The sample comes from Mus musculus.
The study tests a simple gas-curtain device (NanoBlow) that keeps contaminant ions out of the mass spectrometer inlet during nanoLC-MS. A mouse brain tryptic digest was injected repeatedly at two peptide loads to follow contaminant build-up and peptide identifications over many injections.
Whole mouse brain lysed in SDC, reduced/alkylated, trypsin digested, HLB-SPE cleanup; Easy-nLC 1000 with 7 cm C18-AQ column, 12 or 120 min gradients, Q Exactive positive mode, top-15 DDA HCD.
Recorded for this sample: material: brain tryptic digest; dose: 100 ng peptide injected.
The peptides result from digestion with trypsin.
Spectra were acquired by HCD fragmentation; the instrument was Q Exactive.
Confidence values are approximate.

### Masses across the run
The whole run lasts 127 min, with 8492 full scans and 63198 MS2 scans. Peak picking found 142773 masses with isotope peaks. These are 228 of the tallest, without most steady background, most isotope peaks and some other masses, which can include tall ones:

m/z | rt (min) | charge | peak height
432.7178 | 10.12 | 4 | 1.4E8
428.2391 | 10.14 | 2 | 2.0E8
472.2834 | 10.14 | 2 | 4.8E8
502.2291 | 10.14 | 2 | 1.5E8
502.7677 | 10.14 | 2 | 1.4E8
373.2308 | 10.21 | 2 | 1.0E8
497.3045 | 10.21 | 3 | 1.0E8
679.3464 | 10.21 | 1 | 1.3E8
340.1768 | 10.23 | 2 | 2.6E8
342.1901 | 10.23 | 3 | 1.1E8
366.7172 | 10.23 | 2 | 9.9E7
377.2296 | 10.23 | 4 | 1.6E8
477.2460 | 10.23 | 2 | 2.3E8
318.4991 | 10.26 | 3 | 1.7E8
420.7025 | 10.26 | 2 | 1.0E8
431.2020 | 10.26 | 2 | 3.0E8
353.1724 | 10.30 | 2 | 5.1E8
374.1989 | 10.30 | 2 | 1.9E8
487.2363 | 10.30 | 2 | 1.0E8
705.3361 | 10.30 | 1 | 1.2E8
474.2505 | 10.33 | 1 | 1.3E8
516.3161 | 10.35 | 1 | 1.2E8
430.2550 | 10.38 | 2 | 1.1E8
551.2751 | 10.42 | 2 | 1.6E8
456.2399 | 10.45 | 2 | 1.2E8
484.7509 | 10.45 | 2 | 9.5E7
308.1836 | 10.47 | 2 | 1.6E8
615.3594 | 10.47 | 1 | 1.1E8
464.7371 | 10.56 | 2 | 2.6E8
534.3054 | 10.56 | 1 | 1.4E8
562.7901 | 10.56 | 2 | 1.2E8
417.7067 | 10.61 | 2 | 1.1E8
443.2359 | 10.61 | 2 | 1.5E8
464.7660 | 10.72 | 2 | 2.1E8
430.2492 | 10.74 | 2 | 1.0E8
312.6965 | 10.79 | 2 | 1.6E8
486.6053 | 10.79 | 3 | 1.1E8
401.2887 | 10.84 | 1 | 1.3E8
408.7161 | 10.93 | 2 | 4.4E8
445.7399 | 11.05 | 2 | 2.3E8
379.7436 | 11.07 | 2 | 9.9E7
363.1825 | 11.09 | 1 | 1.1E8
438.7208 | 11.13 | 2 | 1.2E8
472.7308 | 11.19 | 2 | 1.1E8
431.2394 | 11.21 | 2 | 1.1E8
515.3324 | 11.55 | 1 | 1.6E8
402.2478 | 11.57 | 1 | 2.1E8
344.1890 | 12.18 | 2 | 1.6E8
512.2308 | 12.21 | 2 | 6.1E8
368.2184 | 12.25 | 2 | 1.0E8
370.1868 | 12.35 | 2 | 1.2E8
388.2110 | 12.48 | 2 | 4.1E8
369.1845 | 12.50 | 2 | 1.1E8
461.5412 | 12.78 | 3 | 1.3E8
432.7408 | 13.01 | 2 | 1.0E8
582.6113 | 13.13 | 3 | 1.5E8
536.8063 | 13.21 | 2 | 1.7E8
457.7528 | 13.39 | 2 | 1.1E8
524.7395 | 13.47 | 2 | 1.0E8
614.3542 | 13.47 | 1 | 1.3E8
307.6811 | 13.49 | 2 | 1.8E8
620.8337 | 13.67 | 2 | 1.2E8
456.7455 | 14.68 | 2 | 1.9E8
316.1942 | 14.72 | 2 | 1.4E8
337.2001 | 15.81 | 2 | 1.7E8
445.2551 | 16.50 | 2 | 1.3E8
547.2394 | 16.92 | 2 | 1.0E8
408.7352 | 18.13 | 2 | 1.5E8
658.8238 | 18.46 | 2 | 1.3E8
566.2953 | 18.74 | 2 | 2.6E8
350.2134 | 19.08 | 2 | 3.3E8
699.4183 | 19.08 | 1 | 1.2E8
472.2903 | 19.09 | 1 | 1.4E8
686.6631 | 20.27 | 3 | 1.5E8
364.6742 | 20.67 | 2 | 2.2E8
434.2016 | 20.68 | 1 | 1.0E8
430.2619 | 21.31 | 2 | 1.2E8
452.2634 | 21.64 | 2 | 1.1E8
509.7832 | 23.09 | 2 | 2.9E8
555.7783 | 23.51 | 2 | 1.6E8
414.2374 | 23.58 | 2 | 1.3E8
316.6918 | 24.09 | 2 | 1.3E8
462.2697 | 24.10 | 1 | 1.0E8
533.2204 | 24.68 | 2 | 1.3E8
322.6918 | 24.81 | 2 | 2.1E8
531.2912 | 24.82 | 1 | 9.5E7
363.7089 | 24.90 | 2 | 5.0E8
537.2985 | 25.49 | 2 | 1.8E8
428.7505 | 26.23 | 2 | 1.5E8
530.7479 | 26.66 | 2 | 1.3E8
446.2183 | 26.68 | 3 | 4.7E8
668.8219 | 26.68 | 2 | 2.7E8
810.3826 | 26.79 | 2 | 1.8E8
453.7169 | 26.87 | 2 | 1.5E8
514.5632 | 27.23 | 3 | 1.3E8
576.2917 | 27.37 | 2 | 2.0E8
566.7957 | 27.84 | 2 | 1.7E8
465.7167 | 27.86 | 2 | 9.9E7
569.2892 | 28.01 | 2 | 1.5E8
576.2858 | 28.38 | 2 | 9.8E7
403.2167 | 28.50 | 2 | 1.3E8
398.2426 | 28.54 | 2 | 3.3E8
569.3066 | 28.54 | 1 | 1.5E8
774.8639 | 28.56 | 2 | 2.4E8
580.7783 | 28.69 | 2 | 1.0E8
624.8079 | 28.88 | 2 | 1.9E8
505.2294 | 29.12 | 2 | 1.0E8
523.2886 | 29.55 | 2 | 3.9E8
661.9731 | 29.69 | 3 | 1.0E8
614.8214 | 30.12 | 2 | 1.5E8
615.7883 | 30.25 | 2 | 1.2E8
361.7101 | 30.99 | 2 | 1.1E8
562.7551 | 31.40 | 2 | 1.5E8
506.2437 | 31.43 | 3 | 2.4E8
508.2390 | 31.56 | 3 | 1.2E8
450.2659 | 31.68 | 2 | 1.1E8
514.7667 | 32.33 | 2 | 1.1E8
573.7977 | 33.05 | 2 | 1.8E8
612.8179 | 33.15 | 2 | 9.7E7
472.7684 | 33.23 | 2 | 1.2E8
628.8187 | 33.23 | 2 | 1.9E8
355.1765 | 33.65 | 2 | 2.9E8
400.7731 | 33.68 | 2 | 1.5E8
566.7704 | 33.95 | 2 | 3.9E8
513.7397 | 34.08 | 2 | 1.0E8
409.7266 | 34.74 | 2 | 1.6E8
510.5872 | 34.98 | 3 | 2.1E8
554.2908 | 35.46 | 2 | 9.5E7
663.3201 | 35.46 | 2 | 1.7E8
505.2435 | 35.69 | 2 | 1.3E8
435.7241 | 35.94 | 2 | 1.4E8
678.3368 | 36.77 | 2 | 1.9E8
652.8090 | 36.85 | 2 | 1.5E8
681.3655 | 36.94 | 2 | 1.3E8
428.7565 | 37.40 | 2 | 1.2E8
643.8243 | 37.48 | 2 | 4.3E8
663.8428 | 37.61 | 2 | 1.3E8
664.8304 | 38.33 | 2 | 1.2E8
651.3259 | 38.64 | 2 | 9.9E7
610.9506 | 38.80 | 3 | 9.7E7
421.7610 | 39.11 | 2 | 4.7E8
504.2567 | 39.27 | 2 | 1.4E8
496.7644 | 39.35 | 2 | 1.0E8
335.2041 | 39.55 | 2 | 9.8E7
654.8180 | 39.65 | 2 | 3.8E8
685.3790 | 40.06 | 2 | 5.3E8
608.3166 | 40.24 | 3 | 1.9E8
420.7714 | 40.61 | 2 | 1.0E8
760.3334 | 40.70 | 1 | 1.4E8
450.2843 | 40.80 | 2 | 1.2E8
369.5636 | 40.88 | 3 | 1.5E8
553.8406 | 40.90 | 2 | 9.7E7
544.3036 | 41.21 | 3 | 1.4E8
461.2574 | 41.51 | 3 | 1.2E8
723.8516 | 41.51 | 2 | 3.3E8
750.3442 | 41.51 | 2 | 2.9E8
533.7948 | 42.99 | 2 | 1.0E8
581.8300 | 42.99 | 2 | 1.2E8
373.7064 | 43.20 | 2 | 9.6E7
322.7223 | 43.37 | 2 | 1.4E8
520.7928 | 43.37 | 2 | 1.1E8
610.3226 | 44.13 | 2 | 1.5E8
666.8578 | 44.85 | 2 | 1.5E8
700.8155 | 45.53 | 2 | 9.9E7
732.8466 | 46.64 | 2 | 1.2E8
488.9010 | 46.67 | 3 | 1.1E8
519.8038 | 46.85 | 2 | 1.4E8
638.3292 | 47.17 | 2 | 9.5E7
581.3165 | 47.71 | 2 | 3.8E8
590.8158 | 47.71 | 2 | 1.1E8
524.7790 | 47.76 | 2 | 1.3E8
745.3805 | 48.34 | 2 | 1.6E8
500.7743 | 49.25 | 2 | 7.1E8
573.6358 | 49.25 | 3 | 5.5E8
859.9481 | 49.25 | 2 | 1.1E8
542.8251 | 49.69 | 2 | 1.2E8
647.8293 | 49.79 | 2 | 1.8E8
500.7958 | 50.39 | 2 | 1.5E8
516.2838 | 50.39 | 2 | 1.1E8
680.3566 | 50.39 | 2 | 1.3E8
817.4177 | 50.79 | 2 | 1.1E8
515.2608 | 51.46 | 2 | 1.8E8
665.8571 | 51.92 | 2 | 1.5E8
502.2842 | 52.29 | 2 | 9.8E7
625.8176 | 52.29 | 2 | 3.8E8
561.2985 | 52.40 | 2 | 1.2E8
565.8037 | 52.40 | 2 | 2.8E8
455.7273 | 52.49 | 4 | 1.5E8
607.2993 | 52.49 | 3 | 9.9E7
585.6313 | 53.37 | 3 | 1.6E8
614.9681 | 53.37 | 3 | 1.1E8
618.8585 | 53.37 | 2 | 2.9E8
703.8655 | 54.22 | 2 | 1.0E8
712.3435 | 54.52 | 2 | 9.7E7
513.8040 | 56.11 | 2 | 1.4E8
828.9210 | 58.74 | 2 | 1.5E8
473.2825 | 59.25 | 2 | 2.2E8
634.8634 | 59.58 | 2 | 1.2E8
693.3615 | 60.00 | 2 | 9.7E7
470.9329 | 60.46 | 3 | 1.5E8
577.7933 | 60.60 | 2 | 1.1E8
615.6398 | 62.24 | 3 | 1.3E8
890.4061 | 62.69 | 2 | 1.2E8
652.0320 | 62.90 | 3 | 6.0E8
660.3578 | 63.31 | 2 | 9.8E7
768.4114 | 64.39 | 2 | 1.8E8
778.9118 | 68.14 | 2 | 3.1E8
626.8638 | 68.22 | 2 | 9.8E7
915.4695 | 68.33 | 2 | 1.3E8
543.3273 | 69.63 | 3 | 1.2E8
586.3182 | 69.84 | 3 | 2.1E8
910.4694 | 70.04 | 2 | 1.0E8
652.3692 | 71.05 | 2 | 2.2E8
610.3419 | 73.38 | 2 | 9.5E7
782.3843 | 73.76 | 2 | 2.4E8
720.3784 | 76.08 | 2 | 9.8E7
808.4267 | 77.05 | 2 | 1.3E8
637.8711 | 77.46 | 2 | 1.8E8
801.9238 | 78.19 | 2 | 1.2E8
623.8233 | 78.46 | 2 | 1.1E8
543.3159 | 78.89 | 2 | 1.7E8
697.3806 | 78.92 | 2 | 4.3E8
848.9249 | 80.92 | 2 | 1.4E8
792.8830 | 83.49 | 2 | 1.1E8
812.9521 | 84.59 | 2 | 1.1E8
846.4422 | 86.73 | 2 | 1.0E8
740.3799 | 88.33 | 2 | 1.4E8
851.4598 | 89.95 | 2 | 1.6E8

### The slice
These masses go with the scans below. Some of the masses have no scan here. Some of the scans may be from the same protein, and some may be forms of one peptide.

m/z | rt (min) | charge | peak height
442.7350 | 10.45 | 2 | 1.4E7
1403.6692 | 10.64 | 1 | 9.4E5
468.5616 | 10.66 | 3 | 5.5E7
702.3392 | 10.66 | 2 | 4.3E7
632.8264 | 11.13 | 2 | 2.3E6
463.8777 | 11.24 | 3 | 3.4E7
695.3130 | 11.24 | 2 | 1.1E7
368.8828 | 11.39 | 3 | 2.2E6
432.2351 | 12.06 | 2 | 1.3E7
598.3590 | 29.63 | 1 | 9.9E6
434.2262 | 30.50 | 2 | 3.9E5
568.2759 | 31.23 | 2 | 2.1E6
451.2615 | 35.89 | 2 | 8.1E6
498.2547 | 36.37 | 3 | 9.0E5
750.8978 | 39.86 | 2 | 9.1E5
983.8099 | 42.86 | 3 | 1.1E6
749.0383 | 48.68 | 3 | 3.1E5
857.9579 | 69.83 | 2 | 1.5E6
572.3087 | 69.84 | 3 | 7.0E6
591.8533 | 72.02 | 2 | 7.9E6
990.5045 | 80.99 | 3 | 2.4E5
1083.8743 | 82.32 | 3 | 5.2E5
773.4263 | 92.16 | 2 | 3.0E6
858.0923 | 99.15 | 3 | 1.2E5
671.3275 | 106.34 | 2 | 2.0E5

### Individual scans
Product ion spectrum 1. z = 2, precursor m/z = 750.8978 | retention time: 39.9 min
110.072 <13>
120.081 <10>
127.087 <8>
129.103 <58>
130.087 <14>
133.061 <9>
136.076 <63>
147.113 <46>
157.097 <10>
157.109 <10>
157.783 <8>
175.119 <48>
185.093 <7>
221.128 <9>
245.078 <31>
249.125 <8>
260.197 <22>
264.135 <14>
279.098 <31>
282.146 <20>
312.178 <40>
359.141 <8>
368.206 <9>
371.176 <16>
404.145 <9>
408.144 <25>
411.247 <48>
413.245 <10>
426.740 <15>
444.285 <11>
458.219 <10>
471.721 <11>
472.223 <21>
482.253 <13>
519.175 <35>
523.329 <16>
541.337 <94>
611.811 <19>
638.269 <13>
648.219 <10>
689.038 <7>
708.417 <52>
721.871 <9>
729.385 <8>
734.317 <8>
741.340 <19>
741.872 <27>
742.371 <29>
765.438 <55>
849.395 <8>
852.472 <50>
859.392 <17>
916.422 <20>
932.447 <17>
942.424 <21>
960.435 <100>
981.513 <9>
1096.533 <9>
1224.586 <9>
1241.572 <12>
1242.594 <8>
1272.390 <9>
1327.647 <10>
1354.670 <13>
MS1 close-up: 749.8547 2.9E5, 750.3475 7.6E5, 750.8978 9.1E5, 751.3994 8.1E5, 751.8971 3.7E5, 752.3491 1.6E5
Annotation:
y1: 147.113
y2: 260.197
y4: 444.285
y5: 541.337
b3: 368.206
b7: 859.392
b8: 960.435
b11: 1241.572
b12: 1354.670
y1-H2O: 129.103
y1-NH3: 130.087
y5-H2O: 523.329
y12-NH3: 1327.647
b8-H2O: 942.424
b8-H2O++: 471.721
a8: 932.447
p-H2O++: 741.872
p-NH3++: 742.371
PPS-H2O internal: 264.135
PPS internal: 282.146
imm. Y: 136.076
Best candidate: RPNPC(cam)AYTPPSLK (prob. 90%)

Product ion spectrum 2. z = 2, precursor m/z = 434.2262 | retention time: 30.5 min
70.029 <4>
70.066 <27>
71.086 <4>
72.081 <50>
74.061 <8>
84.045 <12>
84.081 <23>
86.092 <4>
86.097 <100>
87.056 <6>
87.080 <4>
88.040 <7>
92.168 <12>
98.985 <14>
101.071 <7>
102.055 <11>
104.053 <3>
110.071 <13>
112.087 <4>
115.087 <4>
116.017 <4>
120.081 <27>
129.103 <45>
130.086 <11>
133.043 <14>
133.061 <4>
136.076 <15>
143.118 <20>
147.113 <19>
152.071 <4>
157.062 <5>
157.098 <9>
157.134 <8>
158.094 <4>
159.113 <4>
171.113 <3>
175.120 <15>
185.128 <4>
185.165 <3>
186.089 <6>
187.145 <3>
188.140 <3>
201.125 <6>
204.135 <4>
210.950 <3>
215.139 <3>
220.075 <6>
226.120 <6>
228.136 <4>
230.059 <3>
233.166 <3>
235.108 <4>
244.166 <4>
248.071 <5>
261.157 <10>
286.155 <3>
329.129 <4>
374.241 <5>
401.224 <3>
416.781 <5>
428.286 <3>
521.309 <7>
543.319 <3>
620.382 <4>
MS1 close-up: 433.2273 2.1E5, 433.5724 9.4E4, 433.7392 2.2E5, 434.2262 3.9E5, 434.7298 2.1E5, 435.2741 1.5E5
Annotation:
y1: 147.113
y2: 261.157
y3: 374.241
y4: 521.309
y5: 620.382
b2: 248.071
y1-H2O: 129.103
y1-NH3: 130.086
b2-H2O: 230.059
b3-H2O: 329.129
a1: 133.043
a2: 220.075
IN internal: 228.136
imm. V: 72.081
imm. K-NH3: 84.081
imm. L/I: 86.097
imm. N: 87.056
imm. F: 120.081
Best candidate: C(cam)SVFINK (prob. 75%); or anything else (prob. 25%)

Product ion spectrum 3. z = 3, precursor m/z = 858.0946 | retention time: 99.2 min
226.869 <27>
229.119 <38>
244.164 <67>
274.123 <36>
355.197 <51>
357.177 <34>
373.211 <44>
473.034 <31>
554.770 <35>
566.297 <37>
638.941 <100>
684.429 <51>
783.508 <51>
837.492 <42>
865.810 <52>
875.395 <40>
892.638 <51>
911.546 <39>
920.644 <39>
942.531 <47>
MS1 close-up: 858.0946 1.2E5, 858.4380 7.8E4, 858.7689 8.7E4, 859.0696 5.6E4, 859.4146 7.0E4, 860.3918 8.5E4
Annotation:
y2: 244.164
y3: 373.211
y6: 684.429
y7: 783.508
y8: 911.546
b2: 229.119
b3: 357.177
y3-H2O: 355.197
b7-H2O: 875.395
Best candidate: LDQLFEM(ox)ADQYQYQVVLVEPK (prob. 90%)

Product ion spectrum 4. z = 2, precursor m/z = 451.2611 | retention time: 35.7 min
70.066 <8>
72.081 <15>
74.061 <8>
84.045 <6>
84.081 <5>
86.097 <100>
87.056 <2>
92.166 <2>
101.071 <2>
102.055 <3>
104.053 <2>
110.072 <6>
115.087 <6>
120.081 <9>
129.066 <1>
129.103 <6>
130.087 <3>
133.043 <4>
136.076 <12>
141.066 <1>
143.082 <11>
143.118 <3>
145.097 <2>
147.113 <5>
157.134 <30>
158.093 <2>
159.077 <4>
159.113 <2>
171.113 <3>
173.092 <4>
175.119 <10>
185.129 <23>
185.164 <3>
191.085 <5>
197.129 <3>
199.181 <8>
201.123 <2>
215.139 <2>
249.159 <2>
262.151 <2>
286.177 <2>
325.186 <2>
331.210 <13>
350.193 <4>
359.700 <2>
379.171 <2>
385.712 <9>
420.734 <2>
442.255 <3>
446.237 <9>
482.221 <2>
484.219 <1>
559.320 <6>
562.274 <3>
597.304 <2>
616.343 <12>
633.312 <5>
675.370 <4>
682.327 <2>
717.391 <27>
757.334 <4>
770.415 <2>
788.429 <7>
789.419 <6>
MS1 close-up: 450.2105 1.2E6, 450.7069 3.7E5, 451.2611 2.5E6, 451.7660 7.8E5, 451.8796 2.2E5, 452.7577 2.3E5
Annotation:
y1: 175.119
y3: 331.210
y4: 446.237
y5: 559.320
y6: 616.343
y7: 717.391
y8: 788.429
b2: 185.129
b3: 286.177
y1-NH3: 158.093
y7-H2O++: 350.193
y8-H2O: 770.415
y8-H2O++: 385.712
b4-H2O: 325.186
a2: 157.134
p-H2O++: 442.255
TG-H2O internal: 141.066
GL-CO internal: 143.118
AT-CO internal: 145.097
TG internal: 159.077
GL internal: 171.113
AT internal: 173.092
imm. V: 72.081
imm. T: 74.061
imm. L/I: 86.097
Best candidate: LATGLDGVR (prob. 99%)

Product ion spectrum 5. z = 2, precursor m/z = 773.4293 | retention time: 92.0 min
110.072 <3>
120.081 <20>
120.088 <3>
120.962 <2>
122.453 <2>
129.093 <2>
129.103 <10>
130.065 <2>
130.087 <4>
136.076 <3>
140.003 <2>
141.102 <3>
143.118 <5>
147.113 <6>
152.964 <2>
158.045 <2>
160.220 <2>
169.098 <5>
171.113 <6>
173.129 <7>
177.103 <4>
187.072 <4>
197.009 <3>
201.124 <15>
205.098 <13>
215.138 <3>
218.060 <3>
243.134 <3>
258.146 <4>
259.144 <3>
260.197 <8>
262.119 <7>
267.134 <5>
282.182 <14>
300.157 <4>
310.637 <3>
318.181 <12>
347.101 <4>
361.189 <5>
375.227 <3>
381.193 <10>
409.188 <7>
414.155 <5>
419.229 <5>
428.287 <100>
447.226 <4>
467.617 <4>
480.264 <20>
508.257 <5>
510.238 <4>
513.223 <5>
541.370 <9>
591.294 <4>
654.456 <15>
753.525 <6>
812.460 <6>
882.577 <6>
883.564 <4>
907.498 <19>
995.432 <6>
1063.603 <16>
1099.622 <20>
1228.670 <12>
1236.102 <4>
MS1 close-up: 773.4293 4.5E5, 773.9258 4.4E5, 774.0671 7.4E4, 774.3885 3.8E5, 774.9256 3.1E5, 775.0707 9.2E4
Annotation:
y1: 147.113
y2: 260.197
y4: 428.287
y5: 541.370
y6: 654.456
y7: 753.525
y8: 882.577
y10: 1099.622
y11: 1228.670
b2: 205.098
b3: 318.181
b4: 447.226
y1-H2O: 129.103
y1-NH3: 130.087
a2: 177.103
a4: 419.229
PA-CO internal: 141.102
GL-CO internal: 143.118
PA internal: 169.098
GL internal: 171.113
EG internal: 187.072
LE-CO internal: 215.138
GC(cam) internal: 218.060
LE internal: 243.134
IPA internal: 282.182
GLE internal: 300.157
EGC(cam) internal: 347.101
imm. F: 120.081
Best candidate: FGLEGC(cam)EVLIPALK (prob. 99%)

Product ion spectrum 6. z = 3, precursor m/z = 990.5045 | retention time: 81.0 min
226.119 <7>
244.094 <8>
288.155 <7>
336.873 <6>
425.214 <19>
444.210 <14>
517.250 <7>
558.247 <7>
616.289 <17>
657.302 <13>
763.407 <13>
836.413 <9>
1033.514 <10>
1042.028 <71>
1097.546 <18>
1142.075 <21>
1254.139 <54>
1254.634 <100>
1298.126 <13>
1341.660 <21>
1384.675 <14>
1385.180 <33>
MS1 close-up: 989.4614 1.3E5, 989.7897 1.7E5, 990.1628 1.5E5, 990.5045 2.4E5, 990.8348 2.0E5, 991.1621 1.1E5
Annotation:
y6: 763.407
y18++: 1042.028
y20++: 1142.075
y22++: 1254.634
y23++: 1298.126
y24++: 1341.660
y25++: 1385.180
b3: 288.155
y18-NH3++: 1033.514
y19-H2O++: 1097.546
b5-H2O: 444.210
PQ internal: 226.119
Best candidate: SLSSSPQAQ(deam)PPRPAELSDEEVAELFQR (prob. 50%); or SLSSSPQAQPPRPAELSDEEVAELFQR at M+1 (prob. 30%); or SLSSSPQ(deam)AQPPRPAELSDEEVAELFQR (prob. 5%)

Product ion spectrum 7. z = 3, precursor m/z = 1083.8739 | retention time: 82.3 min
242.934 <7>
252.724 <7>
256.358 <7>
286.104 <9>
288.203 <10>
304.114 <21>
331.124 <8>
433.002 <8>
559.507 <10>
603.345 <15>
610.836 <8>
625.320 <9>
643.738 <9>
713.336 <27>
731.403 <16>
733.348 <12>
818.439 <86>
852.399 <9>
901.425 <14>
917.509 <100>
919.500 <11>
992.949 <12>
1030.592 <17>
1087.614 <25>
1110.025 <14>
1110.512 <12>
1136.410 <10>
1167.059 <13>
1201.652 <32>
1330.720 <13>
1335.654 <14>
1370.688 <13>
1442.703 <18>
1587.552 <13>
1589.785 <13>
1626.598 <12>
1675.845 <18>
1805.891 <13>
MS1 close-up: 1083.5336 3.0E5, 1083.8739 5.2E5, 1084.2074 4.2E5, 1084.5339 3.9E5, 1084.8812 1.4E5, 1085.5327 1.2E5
Annotation:
y2: 288.203
y5: 603.345
y6: 731.403
y7: 818.439
y8: 917.509
y9: 1030.592
y10: 1087.614
y11: 1201.652
y12: 1330.720
b3: 304.114
b8: 901.425
b13: 1442.703
b14: 1589.785
b20++: 1110.512
b21++: 1167.059
y20-NH3++: 1110.025
b3-H2O: 286.104
b13-NH3++: 713.336
SQD internal: 331.124
Best candidate: SESLQQN(deam)LLHGYAFSQDENGIVSQSEVIR (prob. 30%); or SESLQQ(deam)NLLHGYAFSQDENGIVSQSEVIR (prob. 20%); or SESLQQNLLHGYAFSQDENGIVSQSEVIR at M+1 (prob. 20%); or SESLQ(deam)QNLLHGYAFSQDENGIVSQSEVIR (prob. 15%); or anything else (prob. 15%)

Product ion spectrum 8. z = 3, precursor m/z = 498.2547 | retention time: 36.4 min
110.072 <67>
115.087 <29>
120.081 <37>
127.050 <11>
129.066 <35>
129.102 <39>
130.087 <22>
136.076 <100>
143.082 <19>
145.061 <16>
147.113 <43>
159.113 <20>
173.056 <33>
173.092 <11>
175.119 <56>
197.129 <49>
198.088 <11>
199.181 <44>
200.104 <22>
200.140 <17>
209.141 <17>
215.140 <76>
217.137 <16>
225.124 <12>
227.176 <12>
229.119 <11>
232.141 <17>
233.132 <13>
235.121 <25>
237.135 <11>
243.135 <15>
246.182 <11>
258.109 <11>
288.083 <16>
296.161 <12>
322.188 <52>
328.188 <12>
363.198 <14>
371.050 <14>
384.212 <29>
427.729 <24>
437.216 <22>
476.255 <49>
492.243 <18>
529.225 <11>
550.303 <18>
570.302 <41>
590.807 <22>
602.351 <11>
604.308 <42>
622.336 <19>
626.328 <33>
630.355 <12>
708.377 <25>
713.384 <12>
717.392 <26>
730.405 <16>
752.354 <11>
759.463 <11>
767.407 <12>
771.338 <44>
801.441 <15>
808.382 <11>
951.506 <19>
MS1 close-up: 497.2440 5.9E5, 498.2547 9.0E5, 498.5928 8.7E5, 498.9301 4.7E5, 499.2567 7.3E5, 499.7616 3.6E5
Annotation:
y1: 147.113
y2: 246.182
y5: 602.351
y6: 730.405
y7: 801.441
b2: 143.082
b3: 200.104
b6: 529.225
y1-H2O: 129.102
y1-NH3: 130.087
y6-NH3: 713.384
a2: 115.087
p-H2O+++: 492.243
GAE internal: 258.109
EVV internal: 328.188
imm. Y: 136.076
Best candidate: AAGAEEYAQQEVVK (prob. 99%)

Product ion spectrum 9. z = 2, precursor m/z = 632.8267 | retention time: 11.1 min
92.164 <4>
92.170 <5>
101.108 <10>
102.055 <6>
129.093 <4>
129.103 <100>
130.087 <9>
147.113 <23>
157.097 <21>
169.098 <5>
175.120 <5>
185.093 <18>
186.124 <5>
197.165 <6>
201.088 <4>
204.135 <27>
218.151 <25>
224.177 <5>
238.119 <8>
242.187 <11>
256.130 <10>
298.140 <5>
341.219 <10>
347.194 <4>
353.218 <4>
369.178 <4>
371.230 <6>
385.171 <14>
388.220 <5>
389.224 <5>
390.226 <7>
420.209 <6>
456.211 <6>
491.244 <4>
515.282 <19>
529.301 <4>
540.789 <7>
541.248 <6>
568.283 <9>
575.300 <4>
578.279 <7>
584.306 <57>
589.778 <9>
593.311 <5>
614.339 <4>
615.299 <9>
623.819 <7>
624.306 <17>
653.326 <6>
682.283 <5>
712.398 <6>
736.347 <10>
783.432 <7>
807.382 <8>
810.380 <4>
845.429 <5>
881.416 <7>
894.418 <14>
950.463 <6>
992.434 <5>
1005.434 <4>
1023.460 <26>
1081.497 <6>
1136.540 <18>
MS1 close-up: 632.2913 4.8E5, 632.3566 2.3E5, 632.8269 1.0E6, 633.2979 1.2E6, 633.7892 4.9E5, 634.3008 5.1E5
Annotation:
y1: 147.113
y2: 204.135
y4: 420.209
y5: 491.244
y6: 578.279
y8: 736.347
y9: 807.382
y10: 894.418
y11: 1023.460
y12: 1136.540
b2: 242.187
b3: 371.230
b5: 529.301
b9: 845.429
y1-H2O: 129.103
y1-NH3: 130.087
y2-H2O: 186.124
b2-H2O: 224.177
b3-H2O: 353.218
a1: 101.108
p-H2O++: 623.819
p-NH3++: 624.306
imm. E: 102.055
Best candidate: KLESASASASEGK (prob. 99%)

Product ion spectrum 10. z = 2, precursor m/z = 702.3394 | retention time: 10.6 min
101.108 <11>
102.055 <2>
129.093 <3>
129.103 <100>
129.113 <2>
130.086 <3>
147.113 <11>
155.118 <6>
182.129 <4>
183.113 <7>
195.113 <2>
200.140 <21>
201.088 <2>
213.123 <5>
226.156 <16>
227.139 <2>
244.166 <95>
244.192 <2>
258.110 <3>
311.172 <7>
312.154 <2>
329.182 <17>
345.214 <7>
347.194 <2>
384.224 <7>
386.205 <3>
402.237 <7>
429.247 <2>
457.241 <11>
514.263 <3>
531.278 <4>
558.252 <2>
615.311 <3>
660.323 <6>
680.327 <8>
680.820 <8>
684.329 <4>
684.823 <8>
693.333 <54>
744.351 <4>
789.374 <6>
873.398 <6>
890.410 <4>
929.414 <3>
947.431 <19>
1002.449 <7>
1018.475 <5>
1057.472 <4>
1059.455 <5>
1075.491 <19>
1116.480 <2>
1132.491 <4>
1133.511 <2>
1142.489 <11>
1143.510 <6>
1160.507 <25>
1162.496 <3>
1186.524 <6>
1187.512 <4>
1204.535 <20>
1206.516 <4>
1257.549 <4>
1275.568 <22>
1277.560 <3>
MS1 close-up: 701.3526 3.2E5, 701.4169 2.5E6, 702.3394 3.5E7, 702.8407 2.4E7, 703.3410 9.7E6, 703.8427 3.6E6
Annotation:
y1: 147.113
y2: 244.166
y3: 345.214
y4: 402.237
y5: 531.278
y6: 660.323
y7: 789.374
y8: 890.410
y9: 947.431
y10: 1018.475
y11: 1075.491
y12: 1204.535
y13: 1275.568
b2: 200.140
b3: 329.182
b4: 386.205
b5: 457.241
b6: 514.263
b7: 615.311
b8: 744.351
b9: 873.398
b10: 1002.449
b11: 1059.455
b12: 1160.507
b13: 1257.549
y1-H2O: 129.103
y1-NH3: 130.086
y2-H2O: 226.156
y2-NH3: 227.139
y4-H2O: 384.224
y9-H2O: 929.414
y11-H2O: 1057.472
y12-H2O: 1186.524
y12-NH3: 1187.512
b2-H2O: 182.129
b2-NH3: 183.113
b3-H2O: 311.172
b3-NH3: 312.154
b12-H2O: 1142.489
a1: 101.108
a5: 429.247
p-H2O++: 693.333
AE internal: 201.088
AEG internal: 258.110
imm. E: 102.055
Best candidate: KAEGAGTEEEGTPK (prob. 99%)

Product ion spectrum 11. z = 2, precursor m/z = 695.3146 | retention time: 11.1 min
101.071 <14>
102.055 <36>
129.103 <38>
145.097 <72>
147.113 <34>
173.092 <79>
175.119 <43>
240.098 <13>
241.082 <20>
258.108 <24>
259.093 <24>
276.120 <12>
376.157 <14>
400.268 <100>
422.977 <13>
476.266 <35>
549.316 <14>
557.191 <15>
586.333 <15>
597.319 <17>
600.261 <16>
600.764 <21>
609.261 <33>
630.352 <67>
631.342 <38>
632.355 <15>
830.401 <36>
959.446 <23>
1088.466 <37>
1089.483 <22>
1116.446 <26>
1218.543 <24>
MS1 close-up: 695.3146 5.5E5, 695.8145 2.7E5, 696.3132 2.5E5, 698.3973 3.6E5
Annotation:
y1: 175.119
y3: 400.268
y5: 586.333
y7: 830.401
y8: 959.446
b2: 173.092
y10-H2O++: 600.261
a2: 145.097
EE-H2O internal: 241.082
EE internal: 259.093
imm. E: 102.055
y10-H2O++ isotope: 600.764
Best candidate: TAEEEDEADPKR (prob. 99%)

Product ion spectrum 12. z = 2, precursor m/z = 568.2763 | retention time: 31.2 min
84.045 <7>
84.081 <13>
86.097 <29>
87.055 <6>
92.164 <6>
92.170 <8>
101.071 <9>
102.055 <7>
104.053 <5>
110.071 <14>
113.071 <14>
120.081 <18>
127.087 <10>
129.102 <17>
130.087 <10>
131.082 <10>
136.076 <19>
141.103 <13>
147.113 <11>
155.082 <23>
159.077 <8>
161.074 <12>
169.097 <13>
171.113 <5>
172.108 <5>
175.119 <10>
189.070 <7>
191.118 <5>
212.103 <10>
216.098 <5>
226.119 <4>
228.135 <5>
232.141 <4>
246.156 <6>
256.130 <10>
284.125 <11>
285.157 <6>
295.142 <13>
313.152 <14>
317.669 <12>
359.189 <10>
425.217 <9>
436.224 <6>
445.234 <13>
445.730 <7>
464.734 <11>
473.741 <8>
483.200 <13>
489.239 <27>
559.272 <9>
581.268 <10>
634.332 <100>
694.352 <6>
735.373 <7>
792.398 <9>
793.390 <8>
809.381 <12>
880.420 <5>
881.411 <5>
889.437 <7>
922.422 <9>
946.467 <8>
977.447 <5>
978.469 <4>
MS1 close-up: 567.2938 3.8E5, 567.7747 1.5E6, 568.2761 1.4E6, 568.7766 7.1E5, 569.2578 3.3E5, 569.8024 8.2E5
Annotation:
y1: 175.119
y2: 232.141
y5: 581.268
y6: 694.352
y7: 809.381
y8: 880.420
y9++: 489.239
b2: 159.077
b3: 256.130
a2: 131.082
a3: 228.135
p-H2O++: 559.272
PAD internal: 284.125
imm. E-H2O: 84.045
imm. L/I: 86.097
imm. E: 102.055
imm. Y: 136.076
Best candidate: SAPADLGYEGR (prob. 99%)

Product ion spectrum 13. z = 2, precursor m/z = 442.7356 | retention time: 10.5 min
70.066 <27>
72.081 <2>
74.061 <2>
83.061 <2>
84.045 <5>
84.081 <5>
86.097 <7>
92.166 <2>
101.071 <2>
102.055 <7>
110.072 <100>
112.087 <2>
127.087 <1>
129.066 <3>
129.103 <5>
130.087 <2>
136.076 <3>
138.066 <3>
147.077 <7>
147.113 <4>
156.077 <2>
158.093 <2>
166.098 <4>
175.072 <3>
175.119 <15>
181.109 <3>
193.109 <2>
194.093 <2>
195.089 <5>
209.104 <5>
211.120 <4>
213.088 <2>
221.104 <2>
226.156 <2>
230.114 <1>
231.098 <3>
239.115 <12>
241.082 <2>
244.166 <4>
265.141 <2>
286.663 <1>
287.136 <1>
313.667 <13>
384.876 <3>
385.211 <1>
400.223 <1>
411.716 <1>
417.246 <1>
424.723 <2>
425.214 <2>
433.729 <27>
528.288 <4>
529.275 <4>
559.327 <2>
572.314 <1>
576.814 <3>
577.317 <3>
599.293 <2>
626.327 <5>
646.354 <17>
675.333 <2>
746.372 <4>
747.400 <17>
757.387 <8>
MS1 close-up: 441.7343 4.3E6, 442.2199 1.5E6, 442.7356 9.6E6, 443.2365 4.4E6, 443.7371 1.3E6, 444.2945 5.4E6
Annotation:
y1: 175.119
y3: 417.246
y5: 559.327
y6: 646.354
y7: 747.400
b2: 239.115
y1-NH3: 158.093
y2-NH3: 287.136
y3-NH3: 400.223
b2-H2O: 221.104
a2: 211.120
p-H2O++: 433.729
SAA internal: 230.114
AALE internal: 385.211
imm. T: 74.061
imm. E-H2O: 84.045
imm. L/I: 86.097
imm. E: 102.055
imm. H: 110.072
imm. R-NH3: 112.087
Best candidate: HTSAALER (prob. 99%)

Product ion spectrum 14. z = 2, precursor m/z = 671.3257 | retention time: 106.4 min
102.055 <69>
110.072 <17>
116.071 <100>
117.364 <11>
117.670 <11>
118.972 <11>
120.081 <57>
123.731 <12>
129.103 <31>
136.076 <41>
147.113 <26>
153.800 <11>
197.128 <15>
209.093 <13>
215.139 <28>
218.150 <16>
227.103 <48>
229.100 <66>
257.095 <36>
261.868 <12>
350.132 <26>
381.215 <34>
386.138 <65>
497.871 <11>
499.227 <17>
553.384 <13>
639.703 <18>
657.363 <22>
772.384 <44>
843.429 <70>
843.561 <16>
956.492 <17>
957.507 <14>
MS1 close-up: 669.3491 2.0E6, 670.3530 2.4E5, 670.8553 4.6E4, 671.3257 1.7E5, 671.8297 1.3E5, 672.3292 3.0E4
Annotation:
y1: 147.113
y2: 218.150
y3: 381.215
y5: 657.363
y6: 772.384
y7: 843.429
y8: 956.492
b2: 257.095
b3: 386.138
b4: 499.227
y1-H2O: 129.103
a2: 229.100
ADY internal: 350.132
imm. E: 102.055
imm. Y: 136.076
Best candidate: C(pyrocam)LELADYLYAK (prob. 75%); or anything else (prob. 25%)

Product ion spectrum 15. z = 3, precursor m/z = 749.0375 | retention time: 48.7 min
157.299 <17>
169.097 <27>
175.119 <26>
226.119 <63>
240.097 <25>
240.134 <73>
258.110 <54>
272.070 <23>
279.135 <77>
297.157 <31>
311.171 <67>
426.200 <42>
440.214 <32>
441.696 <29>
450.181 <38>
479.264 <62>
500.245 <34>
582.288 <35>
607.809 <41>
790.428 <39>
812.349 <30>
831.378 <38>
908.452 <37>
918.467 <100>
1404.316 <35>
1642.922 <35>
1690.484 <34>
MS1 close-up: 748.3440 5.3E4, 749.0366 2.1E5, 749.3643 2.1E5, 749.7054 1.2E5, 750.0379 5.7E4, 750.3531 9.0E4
Annotation:
y4: 450.181
y9: 831.378
b2: 169.097
b3: 240.134
b6: 479.264
b11: 918.467
y2-H2O: 258.110
PQA internal: 297.157
APAA internal: 311.171
AEPQ internal: 426.200
PAAAE internal: 440.214
Best candidate: APAPAAPAAAEPQAEAPAAAASSEQ (prob. 90%)

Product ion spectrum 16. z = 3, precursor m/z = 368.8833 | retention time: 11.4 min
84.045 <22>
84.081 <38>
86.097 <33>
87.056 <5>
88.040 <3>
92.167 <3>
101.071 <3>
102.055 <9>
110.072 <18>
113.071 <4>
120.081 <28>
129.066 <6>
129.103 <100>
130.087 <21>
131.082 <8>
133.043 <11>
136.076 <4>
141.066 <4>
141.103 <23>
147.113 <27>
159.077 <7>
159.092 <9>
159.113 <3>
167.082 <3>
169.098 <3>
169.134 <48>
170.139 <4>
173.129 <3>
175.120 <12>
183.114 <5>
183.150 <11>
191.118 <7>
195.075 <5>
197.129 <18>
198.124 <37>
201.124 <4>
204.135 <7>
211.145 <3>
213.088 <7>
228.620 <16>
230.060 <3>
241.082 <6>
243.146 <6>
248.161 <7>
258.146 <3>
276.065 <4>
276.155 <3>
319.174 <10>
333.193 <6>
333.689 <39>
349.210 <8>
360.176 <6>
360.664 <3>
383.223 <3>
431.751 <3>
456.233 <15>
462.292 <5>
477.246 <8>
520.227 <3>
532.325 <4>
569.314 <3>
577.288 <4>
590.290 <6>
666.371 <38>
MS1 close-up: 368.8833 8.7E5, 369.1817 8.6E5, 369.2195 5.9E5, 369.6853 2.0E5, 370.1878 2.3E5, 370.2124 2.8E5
Annotation:
y1: 175.120
y3: 319.174
y4: 456.233
y4++: 228.620
y5: 569.314
y6: 666.371
y6++: 333.689
y7++: 383.223
y8++: 431.751
b2: 243.146
y5-H2O++: 276.155
b2-H2O++: 113.071
a1: 87.056
imm. K-NH3: 84.081
imm. L/I: 86.097
imm. H: 110.072
Best candidate: (cam)-GKPVPIHGSR (prob. 65%); or anything else (prob. 35%)

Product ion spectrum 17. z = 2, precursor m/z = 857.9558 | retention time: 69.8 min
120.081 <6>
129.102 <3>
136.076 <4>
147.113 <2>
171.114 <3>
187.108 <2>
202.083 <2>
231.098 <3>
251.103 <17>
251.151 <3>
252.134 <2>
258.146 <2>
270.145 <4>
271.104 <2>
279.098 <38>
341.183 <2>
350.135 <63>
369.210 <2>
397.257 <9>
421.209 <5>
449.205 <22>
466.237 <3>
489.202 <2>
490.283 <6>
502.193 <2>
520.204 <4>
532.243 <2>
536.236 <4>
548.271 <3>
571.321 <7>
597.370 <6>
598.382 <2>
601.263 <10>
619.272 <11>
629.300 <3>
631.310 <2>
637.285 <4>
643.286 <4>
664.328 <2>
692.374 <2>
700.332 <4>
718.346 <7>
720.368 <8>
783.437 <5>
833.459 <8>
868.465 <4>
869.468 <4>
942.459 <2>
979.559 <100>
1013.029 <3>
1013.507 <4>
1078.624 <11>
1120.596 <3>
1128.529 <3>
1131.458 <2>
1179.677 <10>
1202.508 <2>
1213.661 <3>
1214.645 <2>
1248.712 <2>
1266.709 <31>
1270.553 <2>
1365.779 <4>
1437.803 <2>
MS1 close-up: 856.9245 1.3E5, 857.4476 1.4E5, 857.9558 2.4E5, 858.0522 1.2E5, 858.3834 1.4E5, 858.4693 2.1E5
Annotation:
y1: 147.113
y3: 397.257
y5: 597.370
y7: 783.437
y9: 979.559
y9++: 490.283
y10: 1078.624
y11: 1179.677
y12: 1266.709
y13: 1365.779
b2: 279.098
b3: 350.135
b4: 449.205
b5: 536.236
b6: 637.285
y1-H2O: 129.102
b6-H2O: 619.272
b7-H2O: 718.346
a2: 251.103
a4: 421.209
AV internal: 171.114
VS internal: 187.108
LH internal: 251.151
AVS internal: 258.146
imm. Y: 136.076
Best candidate: DYAVSTVPVADSLHLK (prob. 99%)

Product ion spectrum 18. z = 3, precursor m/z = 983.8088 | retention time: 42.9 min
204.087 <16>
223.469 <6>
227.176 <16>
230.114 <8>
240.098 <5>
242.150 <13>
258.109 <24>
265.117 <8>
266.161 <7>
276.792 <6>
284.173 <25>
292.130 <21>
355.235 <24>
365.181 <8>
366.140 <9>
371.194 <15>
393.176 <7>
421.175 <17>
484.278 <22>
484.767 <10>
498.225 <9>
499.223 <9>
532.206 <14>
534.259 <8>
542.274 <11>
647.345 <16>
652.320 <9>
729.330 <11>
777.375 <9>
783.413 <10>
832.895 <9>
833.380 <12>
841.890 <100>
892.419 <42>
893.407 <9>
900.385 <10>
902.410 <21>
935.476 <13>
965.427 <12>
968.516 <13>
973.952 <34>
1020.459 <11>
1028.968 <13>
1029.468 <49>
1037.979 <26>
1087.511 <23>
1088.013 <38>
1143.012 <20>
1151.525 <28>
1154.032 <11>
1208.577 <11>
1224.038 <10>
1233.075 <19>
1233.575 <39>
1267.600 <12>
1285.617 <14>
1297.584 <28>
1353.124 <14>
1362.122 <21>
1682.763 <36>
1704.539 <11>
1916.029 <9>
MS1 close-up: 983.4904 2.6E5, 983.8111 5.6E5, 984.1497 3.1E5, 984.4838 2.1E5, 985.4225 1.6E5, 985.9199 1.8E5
Annotation:
y2: 284.173
y7: 783.413
y9: 968.516
y9++: 484.767
y10++: 542.274
y12: 1285.617
y14++: 729.330
y16: 1682.763
y16++: 841.890
y17++: 892.419
y18++: 973.952
y19++: 1037.979
y20++: 1087.511
y21++: 1151.525
y23++: 1297.584
b2: 227.176
b3: 355.235
b4: 484.278
b5: 647.345
b22++: 1233.075
y2-H2O: 266.161
y12-H2O: 1267.600
y16-H2O++: 832.895
y16-NH3++: 833.380
y18-NH3++: 965.427
y19-H2O++: 1028.968
y19-NH3++: 1029.468
y21-NH3++: 1143.012
y24-NH3++: 1353.124
QT internal: 230.114
QE-H2O internal: 240.098
LQ internal: 242.150
QE internal: 258.109
YT internal: 265.117
YQ internal: 292.130
LQE internal: 371.194
QYT internal: 393.176
QEY internal: 421.175
LQEY internal: 534.259
y20++ isotope: 1088.013
b22++ isotope: 1233.575
Best candidate: ILQEYQVQYTPQGDSDDGKGNQTVHK at M+1 (prob. 80%); or ILQEYQ(deam)VQYTPQGDSDDGKGNQTVHK (prob. 10%)

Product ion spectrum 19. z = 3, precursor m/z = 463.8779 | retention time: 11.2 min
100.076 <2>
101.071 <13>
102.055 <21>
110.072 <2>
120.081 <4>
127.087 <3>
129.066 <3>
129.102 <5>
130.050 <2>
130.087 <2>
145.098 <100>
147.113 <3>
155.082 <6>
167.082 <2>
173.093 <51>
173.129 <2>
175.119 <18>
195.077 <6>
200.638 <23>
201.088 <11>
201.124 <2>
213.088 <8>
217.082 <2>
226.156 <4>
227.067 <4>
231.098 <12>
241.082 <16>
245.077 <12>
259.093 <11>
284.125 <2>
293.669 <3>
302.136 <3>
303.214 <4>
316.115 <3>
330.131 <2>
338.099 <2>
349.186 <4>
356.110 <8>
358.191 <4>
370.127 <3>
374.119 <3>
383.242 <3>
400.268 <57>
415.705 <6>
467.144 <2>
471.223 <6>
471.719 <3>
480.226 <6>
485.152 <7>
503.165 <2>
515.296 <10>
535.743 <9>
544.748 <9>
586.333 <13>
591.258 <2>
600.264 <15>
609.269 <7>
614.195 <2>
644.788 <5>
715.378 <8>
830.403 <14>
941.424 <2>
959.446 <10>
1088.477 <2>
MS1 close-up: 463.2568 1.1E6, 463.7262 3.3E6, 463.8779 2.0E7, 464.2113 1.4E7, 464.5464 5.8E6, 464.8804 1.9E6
Same neutral mass as scan 11, in a different charge state and at about the same time. Shared peaks include scan 11's b2, y1, y3, y5, y7 and y8.
Annotation:
y1: 175.119
y2: 303.214
y3: 400.268
y3++: 200.638
y4: 515.296
y5: 586.333
y5++: 293.669
y6: 715.378
y6++: 358.191
y7: 830.403
y7++: 415.705
y8: 959.446
y8++: 480.226
y9++: 544.748
y10++: 609.269
y11++: 644.788
b2: 173.093
b3: 302.136
y3-NH3: 383.242
y6-H2O++: 349.186
y8-H2O++: 471.223
y9-H2O++: 535.743
y10-H2O++: 600.264
b2-H2O: 155.082
b3-H2O: 284.125
a2: 145.098
AE internal: 201.088
DP internal: 213.088
ED-CO internal: 217.082
PK internal: 226.156
ED-H2O internal: 227.067
EE-CO internal: 231.098
EE-H2O internal: 241.082
ED internal: 245.077
EE internal: 259.093
DEA internal: 316.115
AEE internal: 330.131
EED-H2O internal: 356.110
EED internal: 374.119
EEED internal: 503.165
imm. E: 102.055
Best candidate: TAEEEDEADPKR (prob. 99%)

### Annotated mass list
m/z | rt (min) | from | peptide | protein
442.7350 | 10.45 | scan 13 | HTSAALER | Phactr1
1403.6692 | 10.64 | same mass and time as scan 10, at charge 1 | KAEGAGTEEEGTPK | Basp1
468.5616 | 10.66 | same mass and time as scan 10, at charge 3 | KAEGAGTEEEGTPK | Basp1
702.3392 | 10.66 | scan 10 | KAEGAGTEEEGTPK | Basp1
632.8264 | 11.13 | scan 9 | KLESASASASEGK | Caskin1
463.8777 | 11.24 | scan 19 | TAEEEDEADPKR | Ptms
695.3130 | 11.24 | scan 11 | TAEEEDEADPKR | Ptms
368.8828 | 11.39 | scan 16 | (cam)-GKPVPIHGSR (uncertain) | Cnp, if the peptide is right
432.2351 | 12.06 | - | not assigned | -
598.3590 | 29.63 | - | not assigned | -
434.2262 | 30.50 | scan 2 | C(cam)SVFINK (uncertain) | Ddah1, if the peptide is right
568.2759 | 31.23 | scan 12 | SAPADLGYEGR | Ppm1e
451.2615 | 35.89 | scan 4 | LATGLDGVR | Opcml
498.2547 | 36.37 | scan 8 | AAGAEEYAQQEVVK | Cnp
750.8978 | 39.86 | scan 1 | RPNPC(cam)AYTPPSLK | Ppp1r1b
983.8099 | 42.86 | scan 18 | ILQEYQVQYTPQGDSDDGKGNQTVHK at M+1 (uncertain) | Gls
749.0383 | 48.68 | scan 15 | APAPAAPAAAEPQAEAPAAAASSEQ | Basp1
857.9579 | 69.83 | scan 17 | DYAVSTVPVADSLHLK | Ddah1
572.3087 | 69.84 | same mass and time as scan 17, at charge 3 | DYAVSTVPVADSLHLK | Ddah1
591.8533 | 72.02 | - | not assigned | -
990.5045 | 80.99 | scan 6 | SLSSSPQAQ(deam)PPRPAELSDEEVAELFQR (modification uncertain) | Gripap1
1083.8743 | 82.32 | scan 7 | SESLQQN(deam)LLHGYAFSQDENGIVSQSEVIR (modification uncertain) | Atp8a1
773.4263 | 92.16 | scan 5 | FGLEGC(cam)EVLIPALK | Ogdh
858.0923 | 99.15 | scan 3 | LDQLFEM(ox)ADQYQYQVVLVEPK | Cnp
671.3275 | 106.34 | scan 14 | C(pyrocam)LELADYLYAK (uncertain) | Gad1, if the peptide is right

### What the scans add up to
- Scans 3 and 8: 2 peptides of 2',3'-cyclic-nucleotide 3'-phosphodiesterase (Cnp, P16330). These scans cover residues 130-150 and 261-274 of its 420 residues. Scan 16 may belong here too.
- Scans 10 and 15: 2 peptides of Brain acid soluble protein 1 (Basp1, Q91XV3). These scans cover residues 25-38 and 196-220 of its 226 residues.